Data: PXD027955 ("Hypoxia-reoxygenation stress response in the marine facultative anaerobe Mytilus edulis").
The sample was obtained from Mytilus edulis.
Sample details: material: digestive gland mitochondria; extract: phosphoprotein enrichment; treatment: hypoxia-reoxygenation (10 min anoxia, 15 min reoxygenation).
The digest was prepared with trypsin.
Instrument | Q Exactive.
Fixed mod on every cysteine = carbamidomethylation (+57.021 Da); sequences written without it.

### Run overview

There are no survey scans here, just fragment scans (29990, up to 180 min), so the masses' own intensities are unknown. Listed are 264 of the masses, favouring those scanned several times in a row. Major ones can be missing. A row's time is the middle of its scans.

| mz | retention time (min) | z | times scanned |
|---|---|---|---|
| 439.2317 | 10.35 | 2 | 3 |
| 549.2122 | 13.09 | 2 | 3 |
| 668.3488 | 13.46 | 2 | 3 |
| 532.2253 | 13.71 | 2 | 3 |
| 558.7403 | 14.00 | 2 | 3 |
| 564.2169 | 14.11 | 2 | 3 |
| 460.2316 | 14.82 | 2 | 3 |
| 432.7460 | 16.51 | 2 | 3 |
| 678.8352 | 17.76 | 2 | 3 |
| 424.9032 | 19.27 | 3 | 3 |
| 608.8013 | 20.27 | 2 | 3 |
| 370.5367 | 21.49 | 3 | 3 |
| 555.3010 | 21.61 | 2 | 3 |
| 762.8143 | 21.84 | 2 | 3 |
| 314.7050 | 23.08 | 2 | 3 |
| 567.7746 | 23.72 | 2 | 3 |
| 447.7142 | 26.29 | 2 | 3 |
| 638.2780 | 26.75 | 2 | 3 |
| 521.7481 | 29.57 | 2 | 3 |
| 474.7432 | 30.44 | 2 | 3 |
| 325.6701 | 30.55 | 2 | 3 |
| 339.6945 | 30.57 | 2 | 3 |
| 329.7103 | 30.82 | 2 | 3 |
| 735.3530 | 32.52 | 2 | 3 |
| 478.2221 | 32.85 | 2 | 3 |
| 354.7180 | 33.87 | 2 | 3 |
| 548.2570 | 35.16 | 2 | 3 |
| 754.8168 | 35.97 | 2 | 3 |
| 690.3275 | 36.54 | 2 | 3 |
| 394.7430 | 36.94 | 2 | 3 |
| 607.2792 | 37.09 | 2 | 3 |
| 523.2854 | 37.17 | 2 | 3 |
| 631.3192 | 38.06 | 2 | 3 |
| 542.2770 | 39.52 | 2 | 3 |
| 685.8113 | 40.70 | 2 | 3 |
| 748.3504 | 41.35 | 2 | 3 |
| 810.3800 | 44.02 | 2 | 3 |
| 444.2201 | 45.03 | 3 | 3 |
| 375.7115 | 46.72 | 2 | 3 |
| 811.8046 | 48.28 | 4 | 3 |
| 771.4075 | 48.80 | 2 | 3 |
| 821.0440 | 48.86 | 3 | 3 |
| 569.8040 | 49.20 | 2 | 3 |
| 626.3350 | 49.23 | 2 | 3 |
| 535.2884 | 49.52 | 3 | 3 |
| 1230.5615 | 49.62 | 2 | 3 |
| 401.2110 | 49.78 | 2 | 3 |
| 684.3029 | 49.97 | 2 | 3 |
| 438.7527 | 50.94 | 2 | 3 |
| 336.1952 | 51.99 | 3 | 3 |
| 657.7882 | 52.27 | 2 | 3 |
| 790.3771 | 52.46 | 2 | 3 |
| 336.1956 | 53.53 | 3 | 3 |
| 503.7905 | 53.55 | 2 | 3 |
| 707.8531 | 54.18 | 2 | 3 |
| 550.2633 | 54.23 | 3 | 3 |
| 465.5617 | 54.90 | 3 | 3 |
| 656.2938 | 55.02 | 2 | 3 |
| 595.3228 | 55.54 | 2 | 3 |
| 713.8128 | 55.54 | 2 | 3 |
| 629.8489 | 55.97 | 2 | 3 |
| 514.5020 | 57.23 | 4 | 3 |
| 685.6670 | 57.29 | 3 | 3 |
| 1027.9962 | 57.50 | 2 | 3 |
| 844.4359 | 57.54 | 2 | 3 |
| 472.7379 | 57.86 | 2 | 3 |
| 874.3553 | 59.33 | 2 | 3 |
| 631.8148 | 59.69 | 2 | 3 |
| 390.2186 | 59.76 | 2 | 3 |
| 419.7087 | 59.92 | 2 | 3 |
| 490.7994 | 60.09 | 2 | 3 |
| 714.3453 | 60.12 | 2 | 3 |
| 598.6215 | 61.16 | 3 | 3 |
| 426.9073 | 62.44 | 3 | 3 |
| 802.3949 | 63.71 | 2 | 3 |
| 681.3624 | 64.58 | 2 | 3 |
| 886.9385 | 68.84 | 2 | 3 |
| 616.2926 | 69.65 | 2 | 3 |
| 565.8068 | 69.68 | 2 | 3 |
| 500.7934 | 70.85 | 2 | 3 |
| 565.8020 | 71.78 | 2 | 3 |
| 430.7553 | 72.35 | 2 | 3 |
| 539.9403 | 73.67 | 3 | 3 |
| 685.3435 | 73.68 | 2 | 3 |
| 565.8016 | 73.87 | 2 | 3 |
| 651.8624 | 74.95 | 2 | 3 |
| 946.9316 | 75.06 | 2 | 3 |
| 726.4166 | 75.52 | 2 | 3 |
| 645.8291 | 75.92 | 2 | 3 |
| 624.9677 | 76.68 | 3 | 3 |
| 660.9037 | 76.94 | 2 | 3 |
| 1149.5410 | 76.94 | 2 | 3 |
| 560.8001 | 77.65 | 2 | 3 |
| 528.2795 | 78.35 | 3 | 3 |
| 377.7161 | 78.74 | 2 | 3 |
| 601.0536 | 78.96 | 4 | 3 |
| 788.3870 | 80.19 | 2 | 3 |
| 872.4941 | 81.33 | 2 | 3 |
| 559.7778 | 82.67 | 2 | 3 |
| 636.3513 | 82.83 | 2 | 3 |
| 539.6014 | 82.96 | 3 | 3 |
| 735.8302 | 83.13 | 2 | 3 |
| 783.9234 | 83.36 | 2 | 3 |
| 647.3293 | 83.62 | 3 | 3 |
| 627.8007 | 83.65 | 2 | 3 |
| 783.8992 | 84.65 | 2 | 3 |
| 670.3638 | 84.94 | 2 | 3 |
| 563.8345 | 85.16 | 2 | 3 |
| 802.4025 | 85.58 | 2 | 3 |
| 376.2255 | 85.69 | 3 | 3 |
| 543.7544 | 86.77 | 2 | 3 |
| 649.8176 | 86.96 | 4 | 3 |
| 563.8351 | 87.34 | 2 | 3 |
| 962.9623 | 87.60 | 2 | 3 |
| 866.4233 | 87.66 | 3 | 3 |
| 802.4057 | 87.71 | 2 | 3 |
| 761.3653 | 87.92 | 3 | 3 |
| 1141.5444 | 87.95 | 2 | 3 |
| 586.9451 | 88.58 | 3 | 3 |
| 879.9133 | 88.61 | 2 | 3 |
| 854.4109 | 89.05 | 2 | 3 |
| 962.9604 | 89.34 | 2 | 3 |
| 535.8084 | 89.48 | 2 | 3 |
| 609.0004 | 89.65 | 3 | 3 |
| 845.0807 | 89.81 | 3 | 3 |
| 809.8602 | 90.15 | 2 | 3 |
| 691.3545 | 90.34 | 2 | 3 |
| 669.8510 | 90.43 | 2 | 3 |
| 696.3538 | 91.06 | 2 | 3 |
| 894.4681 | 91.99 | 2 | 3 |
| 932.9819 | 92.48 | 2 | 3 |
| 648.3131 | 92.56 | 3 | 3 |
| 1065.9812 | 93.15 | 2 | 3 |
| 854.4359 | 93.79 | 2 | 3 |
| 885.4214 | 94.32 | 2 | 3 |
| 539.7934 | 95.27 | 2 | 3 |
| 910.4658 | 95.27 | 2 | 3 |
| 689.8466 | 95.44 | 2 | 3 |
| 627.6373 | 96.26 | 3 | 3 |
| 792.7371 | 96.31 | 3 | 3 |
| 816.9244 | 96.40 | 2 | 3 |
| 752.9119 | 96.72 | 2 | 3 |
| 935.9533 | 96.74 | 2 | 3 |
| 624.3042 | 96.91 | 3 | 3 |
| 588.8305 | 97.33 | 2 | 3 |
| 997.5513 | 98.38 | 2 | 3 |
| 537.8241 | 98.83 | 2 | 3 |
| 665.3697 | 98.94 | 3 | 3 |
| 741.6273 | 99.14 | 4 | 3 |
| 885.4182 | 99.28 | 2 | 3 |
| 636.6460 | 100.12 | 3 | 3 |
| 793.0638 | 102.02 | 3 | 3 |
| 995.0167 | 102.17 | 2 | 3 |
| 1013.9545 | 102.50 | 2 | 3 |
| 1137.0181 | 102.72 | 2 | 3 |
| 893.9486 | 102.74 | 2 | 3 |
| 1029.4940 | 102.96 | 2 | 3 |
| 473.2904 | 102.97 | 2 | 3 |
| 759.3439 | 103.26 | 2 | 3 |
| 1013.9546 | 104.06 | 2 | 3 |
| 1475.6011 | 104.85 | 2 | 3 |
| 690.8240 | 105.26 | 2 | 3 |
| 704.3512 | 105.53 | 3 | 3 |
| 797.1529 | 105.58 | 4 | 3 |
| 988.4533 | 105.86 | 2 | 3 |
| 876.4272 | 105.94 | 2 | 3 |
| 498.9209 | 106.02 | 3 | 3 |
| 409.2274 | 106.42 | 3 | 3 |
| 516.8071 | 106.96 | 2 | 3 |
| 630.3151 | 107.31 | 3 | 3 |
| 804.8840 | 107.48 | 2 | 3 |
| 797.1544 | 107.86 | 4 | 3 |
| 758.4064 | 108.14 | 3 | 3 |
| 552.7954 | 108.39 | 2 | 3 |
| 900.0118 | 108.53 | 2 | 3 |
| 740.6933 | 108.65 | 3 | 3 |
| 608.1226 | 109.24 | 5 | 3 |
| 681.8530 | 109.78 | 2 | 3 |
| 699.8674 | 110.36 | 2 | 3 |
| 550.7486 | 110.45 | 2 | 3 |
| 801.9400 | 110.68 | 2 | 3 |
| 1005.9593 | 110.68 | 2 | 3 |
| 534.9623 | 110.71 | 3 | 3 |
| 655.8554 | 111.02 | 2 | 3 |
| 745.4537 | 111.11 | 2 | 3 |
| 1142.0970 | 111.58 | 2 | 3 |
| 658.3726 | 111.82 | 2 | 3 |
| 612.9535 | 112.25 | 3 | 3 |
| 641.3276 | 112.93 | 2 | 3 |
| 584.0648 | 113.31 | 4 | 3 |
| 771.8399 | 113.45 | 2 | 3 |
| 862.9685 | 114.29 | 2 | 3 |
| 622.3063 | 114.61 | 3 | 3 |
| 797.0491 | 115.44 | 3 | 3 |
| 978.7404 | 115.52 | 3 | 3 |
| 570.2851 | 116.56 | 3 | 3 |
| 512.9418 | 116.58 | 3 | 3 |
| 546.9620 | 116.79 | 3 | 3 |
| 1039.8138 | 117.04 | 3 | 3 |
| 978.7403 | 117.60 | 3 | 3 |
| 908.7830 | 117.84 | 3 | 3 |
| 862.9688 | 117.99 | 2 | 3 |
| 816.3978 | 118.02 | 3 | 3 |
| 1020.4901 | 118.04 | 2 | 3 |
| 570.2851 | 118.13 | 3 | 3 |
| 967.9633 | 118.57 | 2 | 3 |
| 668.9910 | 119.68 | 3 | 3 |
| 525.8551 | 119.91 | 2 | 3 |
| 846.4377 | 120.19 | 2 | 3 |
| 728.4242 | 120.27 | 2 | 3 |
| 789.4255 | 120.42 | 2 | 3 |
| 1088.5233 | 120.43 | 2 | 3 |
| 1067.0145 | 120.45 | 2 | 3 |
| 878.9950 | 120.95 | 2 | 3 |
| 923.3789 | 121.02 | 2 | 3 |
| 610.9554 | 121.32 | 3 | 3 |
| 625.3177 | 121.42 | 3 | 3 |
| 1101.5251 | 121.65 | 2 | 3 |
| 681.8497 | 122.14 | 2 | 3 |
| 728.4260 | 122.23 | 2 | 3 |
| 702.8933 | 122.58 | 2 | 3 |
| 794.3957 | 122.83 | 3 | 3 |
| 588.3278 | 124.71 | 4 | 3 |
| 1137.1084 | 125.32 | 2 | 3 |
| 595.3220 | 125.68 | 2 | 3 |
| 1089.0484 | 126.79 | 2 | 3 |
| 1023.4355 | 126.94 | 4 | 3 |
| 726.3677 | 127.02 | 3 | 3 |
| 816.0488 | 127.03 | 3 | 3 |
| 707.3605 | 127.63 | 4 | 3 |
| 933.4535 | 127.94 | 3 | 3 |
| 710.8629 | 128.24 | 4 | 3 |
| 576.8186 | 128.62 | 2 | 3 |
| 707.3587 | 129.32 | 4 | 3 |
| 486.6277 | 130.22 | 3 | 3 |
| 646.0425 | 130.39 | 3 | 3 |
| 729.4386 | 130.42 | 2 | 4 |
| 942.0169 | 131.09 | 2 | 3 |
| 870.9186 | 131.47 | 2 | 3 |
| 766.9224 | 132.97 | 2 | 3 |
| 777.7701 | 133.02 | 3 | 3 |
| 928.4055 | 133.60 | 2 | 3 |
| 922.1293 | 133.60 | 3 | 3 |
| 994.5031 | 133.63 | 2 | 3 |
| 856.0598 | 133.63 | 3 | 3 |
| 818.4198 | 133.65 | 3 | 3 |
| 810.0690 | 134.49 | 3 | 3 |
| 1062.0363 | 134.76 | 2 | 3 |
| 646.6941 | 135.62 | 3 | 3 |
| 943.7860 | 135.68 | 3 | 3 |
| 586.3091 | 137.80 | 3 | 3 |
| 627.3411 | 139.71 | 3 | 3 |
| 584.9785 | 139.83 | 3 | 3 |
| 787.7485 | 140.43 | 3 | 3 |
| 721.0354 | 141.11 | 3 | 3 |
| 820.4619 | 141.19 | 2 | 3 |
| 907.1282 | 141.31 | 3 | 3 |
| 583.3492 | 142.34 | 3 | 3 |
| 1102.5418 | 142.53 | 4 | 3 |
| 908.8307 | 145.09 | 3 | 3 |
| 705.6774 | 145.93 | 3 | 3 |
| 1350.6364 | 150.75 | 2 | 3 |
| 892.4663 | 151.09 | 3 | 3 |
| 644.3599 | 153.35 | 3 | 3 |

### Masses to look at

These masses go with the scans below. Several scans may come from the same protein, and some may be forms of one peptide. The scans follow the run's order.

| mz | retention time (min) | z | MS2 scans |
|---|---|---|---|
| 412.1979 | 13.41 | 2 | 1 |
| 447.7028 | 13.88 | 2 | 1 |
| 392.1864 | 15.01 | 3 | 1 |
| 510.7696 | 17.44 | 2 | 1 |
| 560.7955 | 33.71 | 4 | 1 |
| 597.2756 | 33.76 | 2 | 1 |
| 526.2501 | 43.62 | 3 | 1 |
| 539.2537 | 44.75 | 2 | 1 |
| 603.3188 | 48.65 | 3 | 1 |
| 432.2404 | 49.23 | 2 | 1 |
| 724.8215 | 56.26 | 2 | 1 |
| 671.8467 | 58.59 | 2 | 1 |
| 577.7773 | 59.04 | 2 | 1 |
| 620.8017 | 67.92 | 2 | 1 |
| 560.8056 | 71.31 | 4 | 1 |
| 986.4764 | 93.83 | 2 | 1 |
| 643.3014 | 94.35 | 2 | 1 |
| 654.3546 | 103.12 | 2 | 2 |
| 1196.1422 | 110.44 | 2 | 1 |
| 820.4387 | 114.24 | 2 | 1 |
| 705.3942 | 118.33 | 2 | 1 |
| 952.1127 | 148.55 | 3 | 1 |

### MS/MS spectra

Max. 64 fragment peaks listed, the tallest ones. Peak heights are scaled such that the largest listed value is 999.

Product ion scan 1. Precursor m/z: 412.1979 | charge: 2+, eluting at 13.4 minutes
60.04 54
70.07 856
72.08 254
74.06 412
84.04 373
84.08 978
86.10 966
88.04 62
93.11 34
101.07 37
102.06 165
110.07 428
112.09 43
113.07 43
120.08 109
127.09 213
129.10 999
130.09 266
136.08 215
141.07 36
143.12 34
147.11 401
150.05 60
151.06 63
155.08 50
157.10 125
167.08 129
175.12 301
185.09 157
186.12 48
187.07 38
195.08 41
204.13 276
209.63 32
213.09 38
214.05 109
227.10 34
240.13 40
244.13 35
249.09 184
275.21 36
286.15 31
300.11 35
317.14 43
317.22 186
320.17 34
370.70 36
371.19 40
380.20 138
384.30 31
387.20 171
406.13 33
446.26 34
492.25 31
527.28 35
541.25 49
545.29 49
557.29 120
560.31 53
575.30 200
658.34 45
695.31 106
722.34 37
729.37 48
Top hit: TM[+15.9949]EEIGK
Assignment confidence: high, 99%
Runners-up: none found
Interpreted peaks: y1-H2O 129.10, imm(K-NH3) 84.08, imm(L/I) 86.10, a1 74.06, y1 147.11, imm(E-H2O) 84.04, y2 204.13, y1-NH3 130.09, y5 575.30, y3 317.22, b2 249.09, imm(E) 102.06, b2-CH4SO 185.09, p-CH4SO^2+ 380.20, y5-H2O 557.29, y2-H2O 186.12, y6-CH4SO 658.34, y6 722.34, y4 446.26, int. M[+15.9949]EE 406.13

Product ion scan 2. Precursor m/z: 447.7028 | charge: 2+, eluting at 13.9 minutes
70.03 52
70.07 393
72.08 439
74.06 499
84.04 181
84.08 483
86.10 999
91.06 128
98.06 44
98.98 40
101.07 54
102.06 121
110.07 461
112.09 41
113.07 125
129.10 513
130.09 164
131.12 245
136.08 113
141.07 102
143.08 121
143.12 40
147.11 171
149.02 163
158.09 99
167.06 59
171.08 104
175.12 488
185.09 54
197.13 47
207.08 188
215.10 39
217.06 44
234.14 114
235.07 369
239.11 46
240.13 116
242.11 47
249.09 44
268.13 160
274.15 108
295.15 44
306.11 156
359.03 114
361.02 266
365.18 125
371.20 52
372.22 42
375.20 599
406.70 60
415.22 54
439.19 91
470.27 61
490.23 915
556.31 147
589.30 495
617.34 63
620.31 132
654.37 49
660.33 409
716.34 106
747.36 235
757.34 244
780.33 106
Top hit: M[+15.9949]SAVDAER
Assignment confidence: high, 99%
Runners-up: none found
Interpreted peaks: y4 490.23, y3 375.20, y5 589.30, y1 175.12, imm(V) 72.08, y6 660.33, b2 235.07, y7 747.36, a2 207.08, imm(E-H2O) 84.04, b3 306.11, y7-H2O^2+ 365.18, imm(E) 102.06, b2-CH4SO 171.08, y1-NH3 158.09, p-NH3^2+ 439.19, b3-CH4SO 242.11, b2-H2O 217.06, y5^2+ 295.15, imm(R-NH3) 112.09

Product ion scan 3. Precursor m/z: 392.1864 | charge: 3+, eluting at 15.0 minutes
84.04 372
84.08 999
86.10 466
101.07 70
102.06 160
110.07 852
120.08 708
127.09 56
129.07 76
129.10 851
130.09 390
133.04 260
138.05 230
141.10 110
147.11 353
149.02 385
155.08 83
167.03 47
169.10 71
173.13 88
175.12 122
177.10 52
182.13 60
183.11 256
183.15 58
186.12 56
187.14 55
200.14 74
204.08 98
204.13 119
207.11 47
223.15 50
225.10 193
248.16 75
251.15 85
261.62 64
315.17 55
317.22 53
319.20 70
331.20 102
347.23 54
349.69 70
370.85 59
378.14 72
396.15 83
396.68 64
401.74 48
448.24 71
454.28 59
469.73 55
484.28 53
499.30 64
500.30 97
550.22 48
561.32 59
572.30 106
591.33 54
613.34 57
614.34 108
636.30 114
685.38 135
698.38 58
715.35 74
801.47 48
Top hit: AM[+15.9949]EEHLEATK
Assignment confidence: high, 99%
Runners-up: none found
Interpreted peaks: imm(K-NH3) 84.08, imm(H) 110.07, y1-H2O 129.10, imm(L/I) 86.10, y1-NH3 130.09, imm(E-H2O) 84.04, y1 147.11, imm(E) 102.06, int. EEH 396.15, b2-CH4SO 155.08, y2 248.16, int. EEH-H2O 378.14, y4 448.24, y6^2+ 349.69, y3 319.20, p-CH4SO^3+ 370.85, y5 561.32, y6 698.38, y8-H2O^2+ 469.73, b5-CH4SO 550.22

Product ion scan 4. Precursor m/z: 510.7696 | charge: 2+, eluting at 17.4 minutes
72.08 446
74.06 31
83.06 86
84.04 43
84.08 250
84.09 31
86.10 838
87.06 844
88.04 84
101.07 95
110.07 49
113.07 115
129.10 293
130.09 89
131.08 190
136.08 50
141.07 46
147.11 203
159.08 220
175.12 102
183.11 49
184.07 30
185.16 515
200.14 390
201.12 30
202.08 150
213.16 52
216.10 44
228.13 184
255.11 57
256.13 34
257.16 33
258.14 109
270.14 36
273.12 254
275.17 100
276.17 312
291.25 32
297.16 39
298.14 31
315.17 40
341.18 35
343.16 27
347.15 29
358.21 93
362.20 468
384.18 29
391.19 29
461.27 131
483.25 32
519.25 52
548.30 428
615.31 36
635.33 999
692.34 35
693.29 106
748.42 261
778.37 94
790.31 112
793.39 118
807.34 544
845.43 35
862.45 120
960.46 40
Top hit: ASNLSSVSQK
Assignment confidence: high, 99%
Runners-up: none found
Interpreted peaks: y6 635.33, imm(N) 87.06, imm(L/I) 86.10, y3 362.20, imm(V) 72.08, y5 548.30, int. NL-CO 200.14, y1-H2O 129.10, y7 748.42, b3 273.12, imm(K-NH3) 84.08, b2 159.08, y1 147.11, a2 131.08, int. NL 228.13, int. SN 202.08, y4 461.27, y8 862.45, y2-NH3 258.14, y2 275.17, imm(Q) 101.07, y1-NH3 130.09, b3-H2O 255.11, int. LS-H2O 183.11, b2-H2O 141.07, int. SQ 216.10, imm(Q-NH3) 84.04, int. SNL 315.17, int. SNL-H2O 297.16, y8-NH3 845.43, y2-H2O 257.16, int. LS 201.12, int. SN-H2O 184.07

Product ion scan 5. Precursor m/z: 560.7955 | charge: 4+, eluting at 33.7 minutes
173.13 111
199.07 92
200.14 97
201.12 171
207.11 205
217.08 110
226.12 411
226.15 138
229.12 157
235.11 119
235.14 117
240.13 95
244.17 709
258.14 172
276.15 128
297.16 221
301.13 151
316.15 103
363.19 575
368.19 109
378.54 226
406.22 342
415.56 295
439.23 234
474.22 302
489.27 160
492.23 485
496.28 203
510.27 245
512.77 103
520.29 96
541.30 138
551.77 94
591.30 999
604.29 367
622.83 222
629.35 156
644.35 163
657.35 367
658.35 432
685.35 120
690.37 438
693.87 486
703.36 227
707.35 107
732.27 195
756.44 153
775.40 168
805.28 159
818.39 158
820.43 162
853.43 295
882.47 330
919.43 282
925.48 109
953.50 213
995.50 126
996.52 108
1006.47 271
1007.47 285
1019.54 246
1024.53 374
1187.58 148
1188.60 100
Top hit: YAKPITHAHPQAAYVVESEK isolated at M+1
Assignment confidence: high, 99%
Runners-up: none found
Interpreted peaks: y5 591.30, y3 363.19, b13^2+ 693.87, y4 492.23, y6 690.37, b12^2+ 658.35, int. PQ 226.12, int. PITHAH 657.35, b7^2+ 406.22, y4-H2O 474.22, y7 853.43, b11^3+ 415.56, b9 1019.54, b9^2+ 510.27, b12^3+ 439.23, b11^2+ 622.83, int. PQA 297.16, a2 207.11, y2-H2O 258.14, int. VE-CO 201.12, b14^2+ 775.40, int. VE 229.12, int. KP 226.15, y2 276.15, y9 995.50, b13-NH3^2+ 685.35, b2 235.11, int. ES 217.08, int. PQAA 368.19, int. VES 316.15, int. AK 200.14, int. PITHA 520.29, int. ES-H2O 199.07

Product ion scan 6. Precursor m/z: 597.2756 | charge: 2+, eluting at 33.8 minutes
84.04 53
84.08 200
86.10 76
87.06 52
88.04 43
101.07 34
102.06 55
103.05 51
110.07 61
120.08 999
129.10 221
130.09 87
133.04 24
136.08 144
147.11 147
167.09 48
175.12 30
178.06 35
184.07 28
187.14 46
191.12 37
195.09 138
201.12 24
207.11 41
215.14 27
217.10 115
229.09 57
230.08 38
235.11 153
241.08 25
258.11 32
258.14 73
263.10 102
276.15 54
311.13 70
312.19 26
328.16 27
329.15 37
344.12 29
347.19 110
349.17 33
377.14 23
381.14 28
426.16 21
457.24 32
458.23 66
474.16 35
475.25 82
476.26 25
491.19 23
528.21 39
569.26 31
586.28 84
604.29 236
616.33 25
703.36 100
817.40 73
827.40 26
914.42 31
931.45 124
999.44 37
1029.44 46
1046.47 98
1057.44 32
Top hit: FDNNVEQAEK
Assignment confidence: high, 99%
Runners-up: none found
Interpreted peaks: imm(F) 120.08, y5 604.29, y1-H2O 129.10, imm(K-NH3) 84.08, a2 235.11, y1 147.11, y8 931.45, y3 347.19, b2 263.10, y6 703.36, y9 1046.47, y1-NH3 130.09, y5-H2O 586.28, y4 475.25, y2-H2O 258.14, y7 817.40, int. EQA-H2O 311.13, y4-NH3 458.23, int. NN 229.09, imm(E) 102.06, y2 276.15, imm(E-H2O) 84.04, imm(N) 87.06, imm(D) 88.04, int. DN 230.08, int. EQA 329.15, b4-NH3 474.16, imm(Q) 101.07, int. EQ 258.11, y4-H2O 457.24, y8-NH3 914.42, int. DNN 344.12, int. NNV 328.16, b3 377.14, b4 491.19

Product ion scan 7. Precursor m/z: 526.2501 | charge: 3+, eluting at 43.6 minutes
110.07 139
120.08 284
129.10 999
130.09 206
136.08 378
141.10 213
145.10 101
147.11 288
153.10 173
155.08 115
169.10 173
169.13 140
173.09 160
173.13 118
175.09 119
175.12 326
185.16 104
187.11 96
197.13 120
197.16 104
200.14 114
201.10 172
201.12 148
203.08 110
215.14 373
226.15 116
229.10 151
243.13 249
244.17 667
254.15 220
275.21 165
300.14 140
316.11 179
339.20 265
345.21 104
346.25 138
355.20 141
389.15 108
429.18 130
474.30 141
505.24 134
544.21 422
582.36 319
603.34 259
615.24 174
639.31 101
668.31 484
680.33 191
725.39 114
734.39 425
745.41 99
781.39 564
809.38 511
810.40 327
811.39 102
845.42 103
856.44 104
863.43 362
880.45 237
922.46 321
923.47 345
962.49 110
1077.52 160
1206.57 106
Top hit: APMAEDVEMEQAKK
Assignment confidence: high, 99%
Runners-up: none found
Interpreted peaks: y1-H2O 129.10, y6 734.39, int. PMAED 544.21, y7 863.43, y1 147.11, y5 603.34, a2 141.10, y1-NH3 130.09, int. AED 316.11, b6 615.24, b2 169.10, y2 275.21, y9 1077.52, y4 474.30, b3 300.14, y3 346.25, int. PMAE 429.18, y8 962.49, int. MEQ 389.15, y10 1206.57, y7-H2O 845.42, y11^2+ 639.31

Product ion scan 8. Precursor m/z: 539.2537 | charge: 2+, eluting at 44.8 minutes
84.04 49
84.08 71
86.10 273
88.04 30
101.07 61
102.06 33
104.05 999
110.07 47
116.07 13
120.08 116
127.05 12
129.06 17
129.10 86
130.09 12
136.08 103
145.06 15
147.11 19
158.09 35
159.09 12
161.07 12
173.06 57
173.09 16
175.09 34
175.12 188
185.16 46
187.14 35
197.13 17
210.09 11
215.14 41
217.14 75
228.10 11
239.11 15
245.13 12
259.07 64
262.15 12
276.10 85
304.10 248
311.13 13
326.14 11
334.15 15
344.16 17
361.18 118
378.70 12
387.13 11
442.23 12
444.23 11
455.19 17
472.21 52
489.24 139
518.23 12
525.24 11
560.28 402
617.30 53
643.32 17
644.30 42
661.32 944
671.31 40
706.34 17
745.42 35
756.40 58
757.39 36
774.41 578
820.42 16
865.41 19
Top hit: GDMLTAQGER
Assignment confidence: fairly high, 85%
Runners-up: DGMLTAQGER (very low, 5%)
Interpreted peaks, assuming the first: imm(M) 104.05, y6 661.32, y7 774.41, y5 560.28, imm(L/I) 86.10, b3 304.10, y1 175.12, y4 489.24, y3 361.18, a3 276.10, int. ML-CO 217.14, imm(Q) 101.07, y7-H2O 756.40, b2 173.06, y4-NH3 472.21, imm(E-H2O) 84.04, y6-NH3 644.30, int. LT 215.14, y7-NH3 757.39, y1-NH3 158.09, int. LT-CO 187.14, imm(E) 102.06, imm(D) 88.04, int. LT-H2O 197.13, y3-NH3 344.16, y6-H2O 643.32, int. TA 173.09, a2 145.06, y7-H2O^2+ 378.70, b5 518.23, int. ML 245.13, y8-H2O^2+ 444.23

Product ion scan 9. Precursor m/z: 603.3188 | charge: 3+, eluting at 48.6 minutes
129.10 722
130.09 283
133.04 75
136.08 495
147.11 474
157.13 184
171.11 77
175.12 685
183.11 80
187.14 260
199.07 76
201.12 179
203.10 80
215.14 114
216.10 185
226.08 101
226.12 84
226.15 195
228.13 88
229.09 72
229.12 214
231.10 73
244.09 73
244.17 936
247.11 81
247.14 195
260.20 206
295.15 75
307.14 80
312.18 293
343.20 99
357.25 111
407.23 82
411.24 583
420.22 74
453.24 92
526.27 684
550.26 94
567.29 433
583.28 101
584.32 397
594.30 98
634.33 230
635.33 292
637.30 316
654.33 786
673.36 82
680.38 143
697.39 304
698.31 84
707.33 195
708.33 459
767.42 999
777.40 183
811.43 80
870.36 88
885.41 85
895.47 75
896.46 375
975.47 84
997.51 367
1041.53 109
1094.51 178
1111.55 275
Top hit: KNLNNINTELQDVHR
Assignment confidence: high, 99%
Runners-up: none found
Interpreted peaks: y6 767.42, y5 654.33, y1 175.12, y4 526.27, y3 411.24, b5-NH3 567.29, b5 584.32, y7 896.46, y8 997.51, y5-NH3 637.30, b6 697.39, y2 312.18, y9 1111.55, int. NT 216.10, y9-NH3 1094.51, b9 1041.53, b4-NH3 453.24, int. NL 228.13, b2-NH3 226.12, b7 811.43, int. TE-CO 203.10, b8-NH3 895.47, y2-NH3 295.15, int. TE 231.10, int. QD 244.09, int. NN 229.09

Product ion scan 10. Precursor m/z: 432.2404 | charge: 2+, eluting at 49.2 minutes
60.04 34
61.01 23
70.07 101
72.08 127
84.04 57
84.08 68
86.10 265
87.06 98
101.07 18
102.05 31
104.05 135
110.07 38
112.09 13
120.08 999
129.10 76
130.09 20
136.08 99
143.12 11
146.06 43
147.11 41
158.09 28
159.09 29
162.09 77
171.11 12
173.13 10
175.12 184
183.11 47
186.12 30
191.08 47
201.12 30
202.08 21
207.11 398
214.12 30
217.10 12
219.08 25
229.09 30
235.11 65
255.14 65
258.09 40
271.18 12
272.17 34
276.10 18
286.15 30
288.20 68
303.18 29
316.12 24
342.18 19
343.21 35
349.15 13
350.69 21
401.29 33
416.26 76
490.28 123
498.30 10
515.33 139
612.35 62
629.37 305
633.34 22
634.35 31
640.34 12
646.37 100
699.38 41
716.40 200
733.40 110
Top hit: FSNNILR
Assignment confidence: fairly high, 95%
Runners-up: none found
Interpreted peaks: imm(F) 120.08, a2 207.11, y5 629.37, imm(L/I) 86.10, y6 716.40, y1 175.12, y4 515.33, imm(N) 87.06, y2 288.20, b2 235.11, y5-NH3 612.35, y6-NH3 699.38, imm(S) 60.04, y3 401.29, int. NN 229.09, y1-NH3 158.09, int. SNN 316.12, int. SN 202.08, int. NNI 342.18, imm(R-NH3) 112.09, b3 349.15, y2-NH3 271.18, b2-H2O 217.10, y4-NH3 498.30

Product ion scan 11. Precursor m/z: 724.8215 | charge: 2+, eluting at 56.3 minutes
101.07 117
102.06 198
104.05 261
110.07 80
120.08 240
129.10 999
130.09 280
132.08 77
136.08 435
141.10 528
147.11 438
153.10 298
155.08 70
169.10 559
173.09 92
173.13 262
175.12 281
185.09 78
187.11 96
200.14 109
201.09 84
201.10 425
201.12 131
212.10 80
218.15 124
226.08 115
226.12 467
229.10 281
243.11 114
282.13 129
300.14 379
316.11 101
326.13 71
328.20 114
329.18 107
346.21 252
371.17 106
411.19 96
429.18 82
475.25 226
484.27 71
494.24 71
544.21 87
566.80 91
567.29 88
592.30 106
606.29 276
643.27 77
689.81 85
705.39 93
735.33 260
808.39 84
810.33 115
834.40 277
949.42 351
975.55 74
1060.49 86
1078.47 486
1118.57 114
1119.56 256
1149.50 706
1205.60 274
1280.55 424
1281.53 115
Against scan 7, the neutral mass is about 128.10 Da lighter. Recurring here: scan 7's b2, b3 and y1. Shifted by that mass: scan 7's y3 to 218.15 (y2 here), y4 to 346.21 (y3 here), y5 to 475.25 (y4 here), y6 to 606.29 (y5 here), y7 to 735.33 (y6 here).
Top hit: APMAEDVEMEQAK
Assignment confidence: high, 99%
Runners-up: none found
Interpreted peaks: y1-H2O 129.10, y10 1149.50, b2 169.10, a2 141.10, y9 1078.47, y1 147.11, int. PM-CO 201.10, y11 1280.55, b3 300.14, y8 949.42, int. PM 229.10, y1-NH3 130.09, y7 834.40, y5 606.29, imm(M) 104.05, y6 735.33, y3 346.21, y4 475.25, imm(E) 102.06, y2-NH3 201.12, b3-H2O 282.13, y2 218.15, imm(Q) 101.07, y3-H2O 328.20, y2-H2O 200.14, y3-NH3 329.18, b4 371.17, int. AED 316.11, int. AE-CO 173.09, int. PMAED 544.21, int. AE 201.09, int. PMAE 429.18, int. PMAEDV 643.27

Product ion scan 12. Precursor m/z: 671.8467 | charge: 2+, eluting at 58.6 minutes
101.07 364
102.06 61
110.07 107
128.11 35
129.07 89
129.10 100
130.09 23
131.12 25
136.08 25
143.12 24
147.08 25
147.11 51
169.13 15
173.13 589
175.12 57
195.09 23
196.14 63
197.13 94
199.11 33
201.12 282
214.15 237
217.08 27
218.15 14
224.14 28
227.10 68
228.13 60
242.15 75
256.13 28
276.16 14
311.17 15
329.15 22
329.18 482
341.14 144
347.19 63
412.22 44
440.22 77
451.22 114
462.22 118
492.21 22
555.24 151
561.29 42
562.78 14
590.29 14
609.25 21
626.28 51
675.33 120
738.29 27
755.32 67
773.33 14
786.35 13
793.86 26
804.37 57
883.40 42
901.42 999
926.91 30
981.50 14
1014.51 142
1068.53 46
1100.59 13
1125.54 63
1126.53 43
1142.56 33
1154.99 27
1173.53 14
Top hit: TVQIPENVDAEK
Assignment confidence: high, 99%
Runners-up: none found
Interpreted peaks: y8 901.42, a2 173.13, b3 329.18, imm(Q) 101.07, b2 201.12, int. QI-CO 214.15, int. PENVD 555.24, int. PEN 341.14, y9 1014.51, y6 675.33, y4 462.22, y8^2+ 451.22, y1-H2O 129.10, int. PENV 440.22, int. QI 242.15, int. PE 227.10, y10-NH3 1125.54, y3 347.19, imm(E) 102.06, int. VQ 228.13, y7 804.37, y1 147.11, int. PENVDA 626.28, y5 561.29, int. PE-CO 199.11, y10 1142.56, y1-NH3 130.09, b3-H2O 311.17, y10-H2O^2+ 562.78, y2 276.16

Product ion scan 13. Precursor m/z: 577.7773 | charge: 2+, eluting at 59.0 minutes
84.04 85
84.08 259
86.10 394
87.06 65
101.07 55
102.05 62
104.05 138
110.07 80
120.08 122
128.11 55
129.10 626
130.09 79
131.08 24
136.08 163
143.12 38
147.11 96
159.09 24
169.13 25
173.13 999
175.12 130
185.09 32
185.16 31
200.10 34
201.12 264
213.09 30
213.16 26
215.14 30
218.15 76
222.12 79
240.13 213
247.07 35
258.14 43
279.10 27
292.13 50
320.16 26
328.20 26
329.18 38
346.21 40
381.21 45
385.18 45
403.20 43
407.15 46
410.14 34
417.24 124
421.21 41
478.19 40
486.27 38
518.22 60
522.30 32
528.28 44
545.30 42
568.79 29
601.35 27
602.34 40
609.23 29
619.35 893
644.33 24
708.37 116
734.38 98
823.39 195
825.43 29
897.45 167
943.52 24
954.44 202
Top hit: SLMDYQAQAK
Assignment confidence: high, 99%
Runners-up: none found
Interpreted peaks: a2 173.13, y1-H2O 129.10, imm(L/I) 86.10, b2 201.12, imm(K-NH3) 84.08, y8 954.44, y7 823.39, imm(Y) 136.08, imm(M) 104.05, y4 417.24, y6 708.37, y1 147.11, imm(Q-NH3) 84.04, y1-NH3 130.09, y2 218.15, imm(Q) 101.07, int. YQ 292.13, y5-NH3 528.28, y7-H2O^2+ 403.20, y5 545.30, int. DYQA 478.19, y3 346.21, y3-NH3 329.18, int. MD 247.07, int. QA 200.10, int. MDY 410.14, int. DY 279.10, y3-H2O 328.20
Likely co-fragmented peptide: EKYDPSLFR, charge 2, m/z 577.80; its peaks: y1 175.12, b2 258.14, b3 421.21, y4 522.30, y5 619.35, y6 734.38, y7 897.45

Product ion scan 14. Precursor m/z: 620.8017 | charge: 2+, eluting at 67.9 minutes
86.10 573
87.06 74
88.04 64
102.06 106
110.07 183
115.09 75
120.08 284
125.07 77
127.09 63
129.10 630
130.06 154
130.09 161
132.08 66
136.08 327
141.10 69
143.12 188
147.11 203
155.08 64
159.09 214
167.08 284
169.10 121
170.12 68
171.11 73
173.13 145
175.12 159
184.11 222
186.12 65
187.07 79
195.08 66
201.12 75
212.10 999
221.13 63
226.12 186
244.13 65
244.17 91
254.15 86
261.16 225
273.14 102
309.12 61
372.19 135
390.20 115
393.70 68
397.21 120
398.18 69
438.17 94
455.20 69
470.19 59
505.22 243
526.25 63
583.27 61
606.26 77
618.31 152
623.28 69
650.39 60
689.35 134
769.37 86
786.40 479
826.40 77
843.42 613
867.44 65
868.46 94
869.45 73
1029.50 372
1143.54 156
Top hit: PNWGPALDENK
Assignment confidence: high, 99%
Runners-up: none found
Interpreted peaks: b2 212.10, y1-H2O 129.10, y8 843.42, imm(L/I) 86.10, y7 786.40, y9 1029.50, y4 505.22, y2 261.16, a2 184.11, imm(W) 159.09, y1 147.11, int. GPA 226.12, y1-NH3 130.09, y10 1143.54, y5 618.31, y3-H2O 372.19, y6 689.35, int. PA 169.10, int. PALD 397.21, y3 390.20, imm(E) 102.06, b4-NH3 438.17, y7-NH3 769.37, b6-NH3 606.26, y8-NH3 826.40, imm(N) 87.06, int. PA-CO 141.10, b4 455.20, b3 398.18, y7^2+ 393.70, b2-NH3 195.08, y2-NH3 244.13, imm(D) 88.04, int. GP 155.08, int. PALDE 526.25, int. GP-CO 127.09

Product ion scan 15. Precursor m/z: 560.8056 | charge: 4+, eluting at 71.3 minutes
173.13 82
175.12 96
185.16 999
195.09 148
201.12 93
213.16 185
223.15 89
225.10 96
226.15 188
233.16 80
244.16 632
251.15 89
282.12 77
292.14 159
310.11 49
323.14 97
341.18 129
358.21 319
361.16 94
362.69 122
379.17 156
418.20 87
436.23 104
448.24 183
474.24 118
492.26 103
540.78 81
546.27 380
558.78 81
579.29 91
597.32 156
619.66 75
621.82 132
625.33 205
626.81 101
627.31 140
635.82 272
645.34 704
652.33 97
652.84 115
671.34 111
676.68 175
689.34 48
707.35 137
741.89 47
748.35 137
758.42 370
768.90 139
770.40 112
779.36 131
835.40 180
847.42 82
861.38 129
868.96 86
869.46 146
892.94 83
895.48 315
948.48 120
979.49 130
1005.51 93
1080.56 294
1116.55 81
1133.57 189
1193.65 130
Top hit: VIPGHSLSQQLGQHIVGMNPK
Assignment confidence: high, 99%
Runners-up: none found
Interpreted peaks: a2 185.16, y6 645.34, y2 244.16, y5 546.27, y7 758.42, y3 358.21, y8 895.48, y10 1080.56, y17^3+ 625.33, y2-H2O 226.15, b2 213.16, y8^2+ 448.24, y19^3+ 676.68, int. PGH 292.14, int. PGHS 379.17, y11^2+ 597.32, int. GH 195.09, y16^2+ 13C 869.46, y14^2+ 768.90, y11 1193.65, y3-NH3 341.18, y12-NH3^2+ 652.84, int. LGQH 436.23, int. PGHSL 492.26, int. GQH 323.14, int. HS 225.10, int. SL 201.12, y19-H2O^2+ 1005.51, int. PGHSLS 579.29, int. HI-CO 223.15, int. HI 251.15, y16^2+ 868.96, int. SL-CO 173.13, y10^2+ 540.78, int. GHS 282.12, b14^2+ 741.89

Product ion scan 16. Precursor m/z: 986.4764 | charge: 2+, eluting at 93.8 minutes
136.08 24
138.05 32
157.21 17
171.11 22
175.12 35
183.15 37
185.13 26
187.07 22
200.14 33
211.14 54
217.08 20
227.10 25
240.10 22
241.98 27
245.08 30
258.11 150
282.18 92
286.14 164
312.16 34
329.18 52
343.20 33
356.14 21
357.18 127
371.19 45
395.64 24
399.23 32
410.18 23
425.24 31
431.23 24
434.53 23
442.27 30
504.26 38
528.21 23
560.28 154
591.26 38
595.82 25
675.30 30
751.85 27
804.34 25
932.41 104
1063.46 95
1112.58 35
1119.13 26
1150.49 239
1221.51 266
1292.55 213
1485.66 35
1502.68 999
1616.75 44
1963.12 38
Top hit: VADALPLAASMQEDEQAGR
Assignment confidence: high, 99%
Runners-up: none found
Interpreted peaks: y14 1502.68, y11 1221.51, y10 1150.49, y12 1292.55, b3 286.14, y5 560.28, int. QE 258.11, b4 357.18, y8 932.41, y9 1063.46, int. ALP 282.18, int. LP 211.14, a4 329.18, int. ADAL 371.19, int. LP-CO 183.15, y1 175.12, y14-NH3 1485.66, int. LAAS 343.20, int. ED 245.08, y6 675.30, y14^2+ 751.85, int. AL 185.13, y7 804.34, int. QE-H2O 240.10, int. AD 187.07, b2 171.11, int. ED-CO 217.08

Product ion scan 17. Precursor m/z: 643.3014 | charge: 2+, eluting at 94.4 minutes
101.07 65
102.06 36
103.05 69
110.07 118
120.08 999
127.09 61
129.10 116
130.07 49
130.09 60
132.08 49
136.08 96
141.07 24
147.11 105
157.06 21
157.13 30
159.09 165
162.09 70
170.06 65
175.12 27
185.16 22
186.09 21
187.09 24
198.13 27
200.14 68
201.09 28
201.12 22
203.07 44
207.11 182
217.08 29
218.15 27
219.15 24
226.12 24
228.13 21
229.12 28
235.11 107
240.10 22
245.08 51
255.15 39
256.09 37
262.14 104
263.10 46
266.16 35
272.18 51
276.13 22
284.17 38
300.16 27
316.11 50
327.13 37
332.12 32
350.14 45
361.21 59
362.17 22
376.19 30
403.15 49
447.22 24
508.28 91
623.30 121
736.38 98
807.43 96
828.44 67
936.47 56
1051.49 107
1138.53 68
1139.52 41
Top hit: FSDEAIDFVDK
Assignment confidence: high, 99%
Runners-up: none found
Interpreted peaks: imm(F) 120.08, a2 207.11, y5 623.30, y1-H2O 129.10, b2 235.11, y9 1051.49, y1 147.11, y2 262.14, y6 736.38, y7 807.43, y4 508.28, y10 1138.53, y1-NH3 130.09, y3 361.21, y8 936.47, int. DE 245.08, int. DEA 316.11, int. SDEA 403.15, int. DF 263.10, b3 350.14, int. SD 203.07, imm(E) 102.06, int. IDF 376.19, int. DE-CO 217.08, int. ID 229.12, int. EA 201.09, int. AID 300.16, int. AIDF 447.22, int. ID-CO 201.12, int. DFV 362.17

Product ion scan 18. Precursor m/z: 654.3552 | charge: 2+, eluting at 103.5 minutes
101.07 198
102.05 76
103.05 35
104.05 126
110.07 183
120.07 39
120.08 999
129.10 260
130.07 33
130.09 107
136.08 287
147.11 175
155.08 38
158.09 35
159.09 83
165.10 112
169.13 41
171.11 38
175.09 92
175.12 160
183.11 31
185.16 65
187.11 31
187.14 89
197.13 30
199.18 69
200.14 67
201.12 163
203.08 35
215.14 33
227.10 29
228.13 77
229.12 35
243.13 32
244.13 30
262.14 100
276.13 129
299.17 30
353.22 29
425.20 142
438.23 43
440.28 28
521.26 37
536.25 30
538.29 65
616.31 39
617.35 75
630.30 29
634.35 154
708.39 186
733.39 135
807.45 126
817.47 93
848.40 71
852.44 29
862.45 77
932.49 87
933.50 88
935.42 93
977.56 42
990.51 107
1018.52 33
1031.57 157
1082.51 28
Top hit: MAQGLVGLIYDK
Assignment confidence: high, 99%
Runners-up: none found
Interpreted peaks: imm(Y) 136.08, y1-H2O 129.10, imm(Q) 101.07, y6 708.39, y1 147.11, y3 425.20, y7 807.45, imm(M) 104.05, y1-NH3 130.09, y2 262.14, a2 175.09, y4 538.29, y9 977.56, y4-NH3 521.26, b2 203.08, int. QGL 299.17, y2-H2O 244.13

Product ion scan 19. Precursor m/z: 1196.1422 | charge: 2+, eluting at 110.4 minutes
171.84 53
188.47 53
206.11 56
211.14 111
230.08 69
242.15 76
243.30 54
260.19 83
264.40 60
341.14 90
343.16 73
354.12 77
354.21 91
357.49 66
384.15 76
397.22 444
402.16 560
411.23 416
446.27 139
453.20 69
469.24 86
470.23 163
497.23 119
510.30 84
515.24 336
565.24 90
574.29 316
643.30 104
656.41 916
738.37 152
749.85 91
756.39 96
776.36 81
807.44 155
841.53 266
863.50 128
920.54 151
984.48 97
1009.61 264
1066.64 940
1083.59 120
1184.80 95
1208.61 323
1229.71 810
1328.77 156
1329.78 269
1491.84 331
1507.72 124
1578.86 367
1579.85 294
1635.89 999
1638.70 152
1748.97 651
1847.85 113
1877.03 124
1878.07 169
Top hit: ATNDLQLGSYVYGPAGKPLWIK
Assignment confidence: medium, 70%
Runners-up: ATNDLQLGSYVYGPAGKPLWLK (very low, 30%)
Interpreted peaks, assuming the first: y15 1635.89, y10 1066.64, y5 656.41, y11 1229.71, y16 1748.97, b4 402.16, int. PLW 397.22, y14 1578.86, b5 515.24, y13 1491.84, y7 841.53, y9 1009.61, y12 1328.77, b7-H2O 738.37, y3 446.27, y17 1877.03, b5-H2O 497.23, int. PL 211.14, b6 643.30, b7 756.39, int. PAGK 354.21, int. PLWI 510.30, y2 260.19, int. LQ 242.15, b4-H2O 384.15, int. NDL 343.16, int. ND 230.08

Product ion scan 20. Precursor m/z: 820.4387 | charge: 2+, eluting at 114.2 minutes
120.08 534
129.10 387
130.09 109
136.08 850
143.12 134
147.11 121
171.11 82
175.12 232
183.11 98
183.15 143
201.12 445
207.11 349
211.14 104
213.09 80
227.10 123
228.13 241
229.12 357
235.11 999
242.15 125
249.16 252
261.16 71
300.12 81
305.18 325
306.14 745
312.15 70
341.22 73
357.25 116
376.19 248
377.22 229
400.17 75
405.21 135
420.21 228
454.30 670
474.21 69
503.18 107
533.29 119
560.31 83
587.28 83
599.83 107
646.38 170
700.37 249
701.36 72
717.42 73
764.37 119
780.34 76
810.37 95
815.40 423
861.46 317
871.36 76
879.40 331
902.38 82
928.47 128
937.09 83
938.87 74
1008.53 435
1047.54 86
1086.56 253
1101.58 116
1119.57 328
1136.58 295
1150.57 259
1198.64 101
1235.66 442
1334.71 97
Top hit: YAAVVQFSQIIN[+0.9840]GTK
Assignment confidence: high, 99%
Runners-up: none found
Interpreted peaks: b2 235.11, imm(Y) 136.08, b3 306.14, imm(F) 120.08, int. IN[+0.9840]-CO 201.12, y11 1235.66, y9 1008.53, y1-H2O 129.10, int. IN[+0.9840] 229.12, a2 207.11, y10-NH3 1119.57, y3 305.18, y8 861.46, y10 1136.58, int. VQ 228.13, a4 377.22, y4 420.21, y6 646.38, b4 405.21, int. AV-CO 143.12, int. QI 242.15, y1 147.11, y5 533.29, y1-NH3 130.09, y12 1334.71, int. AV 171.11, int. AAVV 341.22

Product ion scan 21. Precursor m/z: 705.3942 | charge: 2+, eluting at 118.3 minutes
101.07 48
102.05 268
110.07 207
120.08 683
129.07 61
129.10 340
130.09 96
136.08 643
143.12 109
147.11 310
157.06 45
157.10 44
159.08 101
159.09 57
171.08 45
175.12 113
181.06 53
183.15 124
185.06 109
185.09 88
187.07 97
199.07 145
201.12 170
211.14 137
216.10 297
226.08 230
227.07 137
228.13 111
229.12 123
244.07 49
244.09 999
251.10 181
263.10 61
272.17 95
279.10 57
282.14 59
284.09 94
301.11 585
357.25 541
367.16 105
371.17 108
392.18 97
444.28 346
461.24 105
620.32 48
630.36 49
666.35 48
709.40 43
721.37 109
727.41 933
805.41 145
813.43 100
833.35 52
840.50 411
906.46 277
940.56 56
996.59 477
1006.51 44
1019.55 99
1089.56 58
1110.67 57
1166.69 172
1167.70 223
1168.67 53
Top hit: NEGLGVLPWSPLK
Assignment confidence: high, 99%
Runners-up: none found
Interpreted peaks: b2 244.09, y6 727.41, b3 301.11, y3 357.25, y9 996.59, y7 840.50, y4 444.28, y1-H2O 129.10, y1 147.11, a2 216.10, imm(E) 102.05, b2-H2O 226.08, y11 13C 1167.70, y11 1166.69, int. LP 211.14, b2-NH3 227.07, int. LP-CO 183.15, int. GLG 228.13, int. PWS 371.17, int. EG-CO 159.08, int. EG 187.07, y1-NH3 130.09, b3-NH3 284.09, int. SP 185.09, imm(W) 159.09, y5 630.36, int. GV 157.10, y6-H2O 709.40

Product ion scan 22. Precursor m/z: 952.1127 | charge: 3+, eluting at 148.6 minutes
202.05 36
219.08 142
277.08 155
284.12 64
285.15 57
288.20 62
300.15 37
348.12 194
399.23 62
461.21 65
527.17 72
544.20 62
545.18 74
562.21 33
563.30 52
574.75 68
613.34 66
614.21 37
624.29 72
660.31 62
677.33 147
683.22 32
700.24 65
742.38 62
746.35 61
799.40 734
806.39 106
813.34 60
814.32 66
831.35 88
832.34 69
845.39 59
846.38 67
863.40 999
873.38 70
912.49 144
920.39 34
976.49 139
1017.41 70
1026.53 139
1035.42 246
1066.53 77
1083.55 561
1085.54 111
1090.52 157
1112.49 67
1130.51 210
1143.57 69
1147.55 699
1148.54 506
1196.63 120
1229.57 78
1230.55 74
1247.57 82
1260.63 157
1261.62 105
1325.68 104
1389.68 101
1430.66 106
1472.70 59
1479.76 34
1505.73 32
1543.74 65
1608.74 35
Top hit: SGTDNSSSIADLVAM[+15.9949]EIGNIGENM[+15.9949]QLR
Assignment confidence: high, 99%
Runners-up: none found
Interpreted peaks: y7 863.40, y7-CH4SO 799.40, y10 1147.55, y10-CH4SO 1083.55, b11 1035.42, b12-H2O 1130.51, int. AM[+15.9949]E 348.12, y9 1090.52, y11 1260.63, int. M[+15.9949]E 277.08, y5 677.33, y8-CH4SO 912.49, int. AM[+15.9949] 219.08, y9-CH4SO 1026.53, y8 976.49, y11-CH4SO 1196.63, y6 806.39, y12-CH4SO 1325.68, y12 1389.68, b9-H2O 831.35, b13 1247.57, b13-H2O 1229.57, b13-NH3 1230.55, b6-NH3 545.18, b11-H2O 1017.41, b9-NH3 832.34, y7-NH3 846.38, y5-CH4SO 613.34, y14-CH4SO 1543.74, int. AM[+15.9949]EI 461.21, y5-NH3 660.31, y2 288.20, b6-H2O 544.20, y6-CH4SO 742.38, y7-H2O 845.39, int. IGN 285.15, y4 563.30, int. IAD 300.15, b10 920.39, b6 562.21

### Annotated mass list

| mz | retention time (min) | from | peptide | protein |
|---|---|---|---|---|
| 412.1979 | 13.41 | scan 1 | TM[+15.9949]EEIGK | NADP-dependent oxidoreductase domain-containing protein (A0A8S3RLX1) |
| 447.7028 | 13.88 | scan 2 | M[+15.9949]SAVDAER | Enoyl-CoA hydratase, mitochondrial (A0A8S3PU57) |
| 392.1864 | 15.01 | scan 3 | AM[+15.9949]EEHLEATK | mitogen-activated protein kinase kinase (A0A8S3VCR2) |
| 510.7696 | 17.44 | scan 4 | ASNLSSVSQK | SEC22 (A0A8S3UHH1) |
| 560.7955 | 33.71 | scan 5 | YAKPITHAHPQAAYVVESEK isolated at M+1 | Elongation factor Ts, mitochondrial (A0A8S3U5U0) |
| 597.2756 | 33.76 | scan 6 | FDNNVEQAEK | Elongation factor Ts, mitochondrial (A0A8S3U5U0) |
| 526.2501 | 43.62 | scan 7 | APMAEDVEMEQAKK | SHSP domain-containing protein (A0A8S3R846) |
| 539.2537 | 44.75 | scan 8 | GDMLTAQGER | - |
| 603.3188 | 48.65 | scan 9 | KNLNNINTELQDVHR | SEC22 (A0A8S3UHH1) |
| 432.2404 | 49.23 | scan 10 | FSNNILR | Elongation factor Ts, mitochondrial (A0A8S3U5U0) |
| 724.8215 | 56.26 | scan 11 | APMAEDVEMEQAK | SHSP domain-containing protein (A0A8S3R846) |
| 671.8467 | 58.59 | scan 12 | TVQIPENVDAEK | SHSP domain-containing protein (A0A8S3R846) |
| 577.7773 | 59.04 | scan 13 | SLMDYQAQAK | SEC22 (A0A8S3UHH1) |
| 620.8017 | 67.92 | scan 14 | PNWGPALDENK | Elongation factor Ts, mitochondrial (A0A8S3U5U0) |
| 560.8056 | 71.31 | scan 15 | VIPGHSLSQQLGQHIVGMNPK | Elongation factor Ts, mitochondrial (A0A8S3U5U0) |
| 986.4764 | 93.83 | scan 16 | VADALPLAASMQEDEQAGR | SEC22 (A0A8S3UHH1) |
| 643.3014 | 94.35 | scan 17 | FSDEAIDFVDK | mitogen-activated protein kinase kinase (A0A8S3VCR2) |
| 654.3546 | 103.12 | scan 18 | MAQGLVGLIYDK | Elongation factor Ts, mitochondrial (A0A8S3U5U0) |
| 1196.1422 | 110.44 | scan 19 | ATNDLQLGSYVYGPAGKPLWIK (I or L uncertain) | Elongation factor Ts, mitochondrial (A0A8S3U5U0) |
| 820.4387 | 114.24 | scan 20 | YAAVVQFSQIIN[+0.9840]GTK | Elongation factor Ts, mitochondrial (A0A8S3U5U0) |
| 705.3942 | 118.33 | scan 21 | NEGLGVLPWSPLK | NADP-dependent oxidoreductase domain-containing protein (A0A8S3RLX1) |
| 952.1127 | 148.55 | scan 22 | SGTDNSSSIADLVAM[+15.9949]EIGNIGENM[+15.9949]QLR | Elongation factor Ts, mitochondrial (A0A8S3U5U0) |

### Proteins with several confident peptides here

- Scans 1 and 21: 2 peptides of NADP-dependent oxidoreductase domain-containing protein (MEDL_20418, A0A8S3RLX1). These scans cover residues 217-229 and 282-288 of its 377 residues.
- Scans 3 and 17: 2 peptides of mitogen-activated protein kinase kinase (MEDL_66956, A0A8S3VCR2). These scans cover residues 298-307 and 356-366 of its 435 residues.
- Scans 4, 9, 13 and 16: 4 peptides of SEC22 (MEDL_54080, A0A8S3UHH1). These scans cover residues 7-35, 132-146 and 169-178 of its 216 residues.
- Scans 5, 6, 10, 14, 15, 18, 19, 20 and 22: 9 peptides of Elongation factor Ts, mitochondrial (MEDL_53439, A0A8S3U5U0). These scans cover residues 311-317, 575-585, 589-608, 662-671, 693-704, 760-786, 793-814 and 821-856 of its 972 residues.
- Scans 7, 11 and 12: 3 peptides of SHSP domain-containing protein (MEDL_17810, A0A8S3R846). These scans cover residues 102-113 and 227-240 of its 240 residues.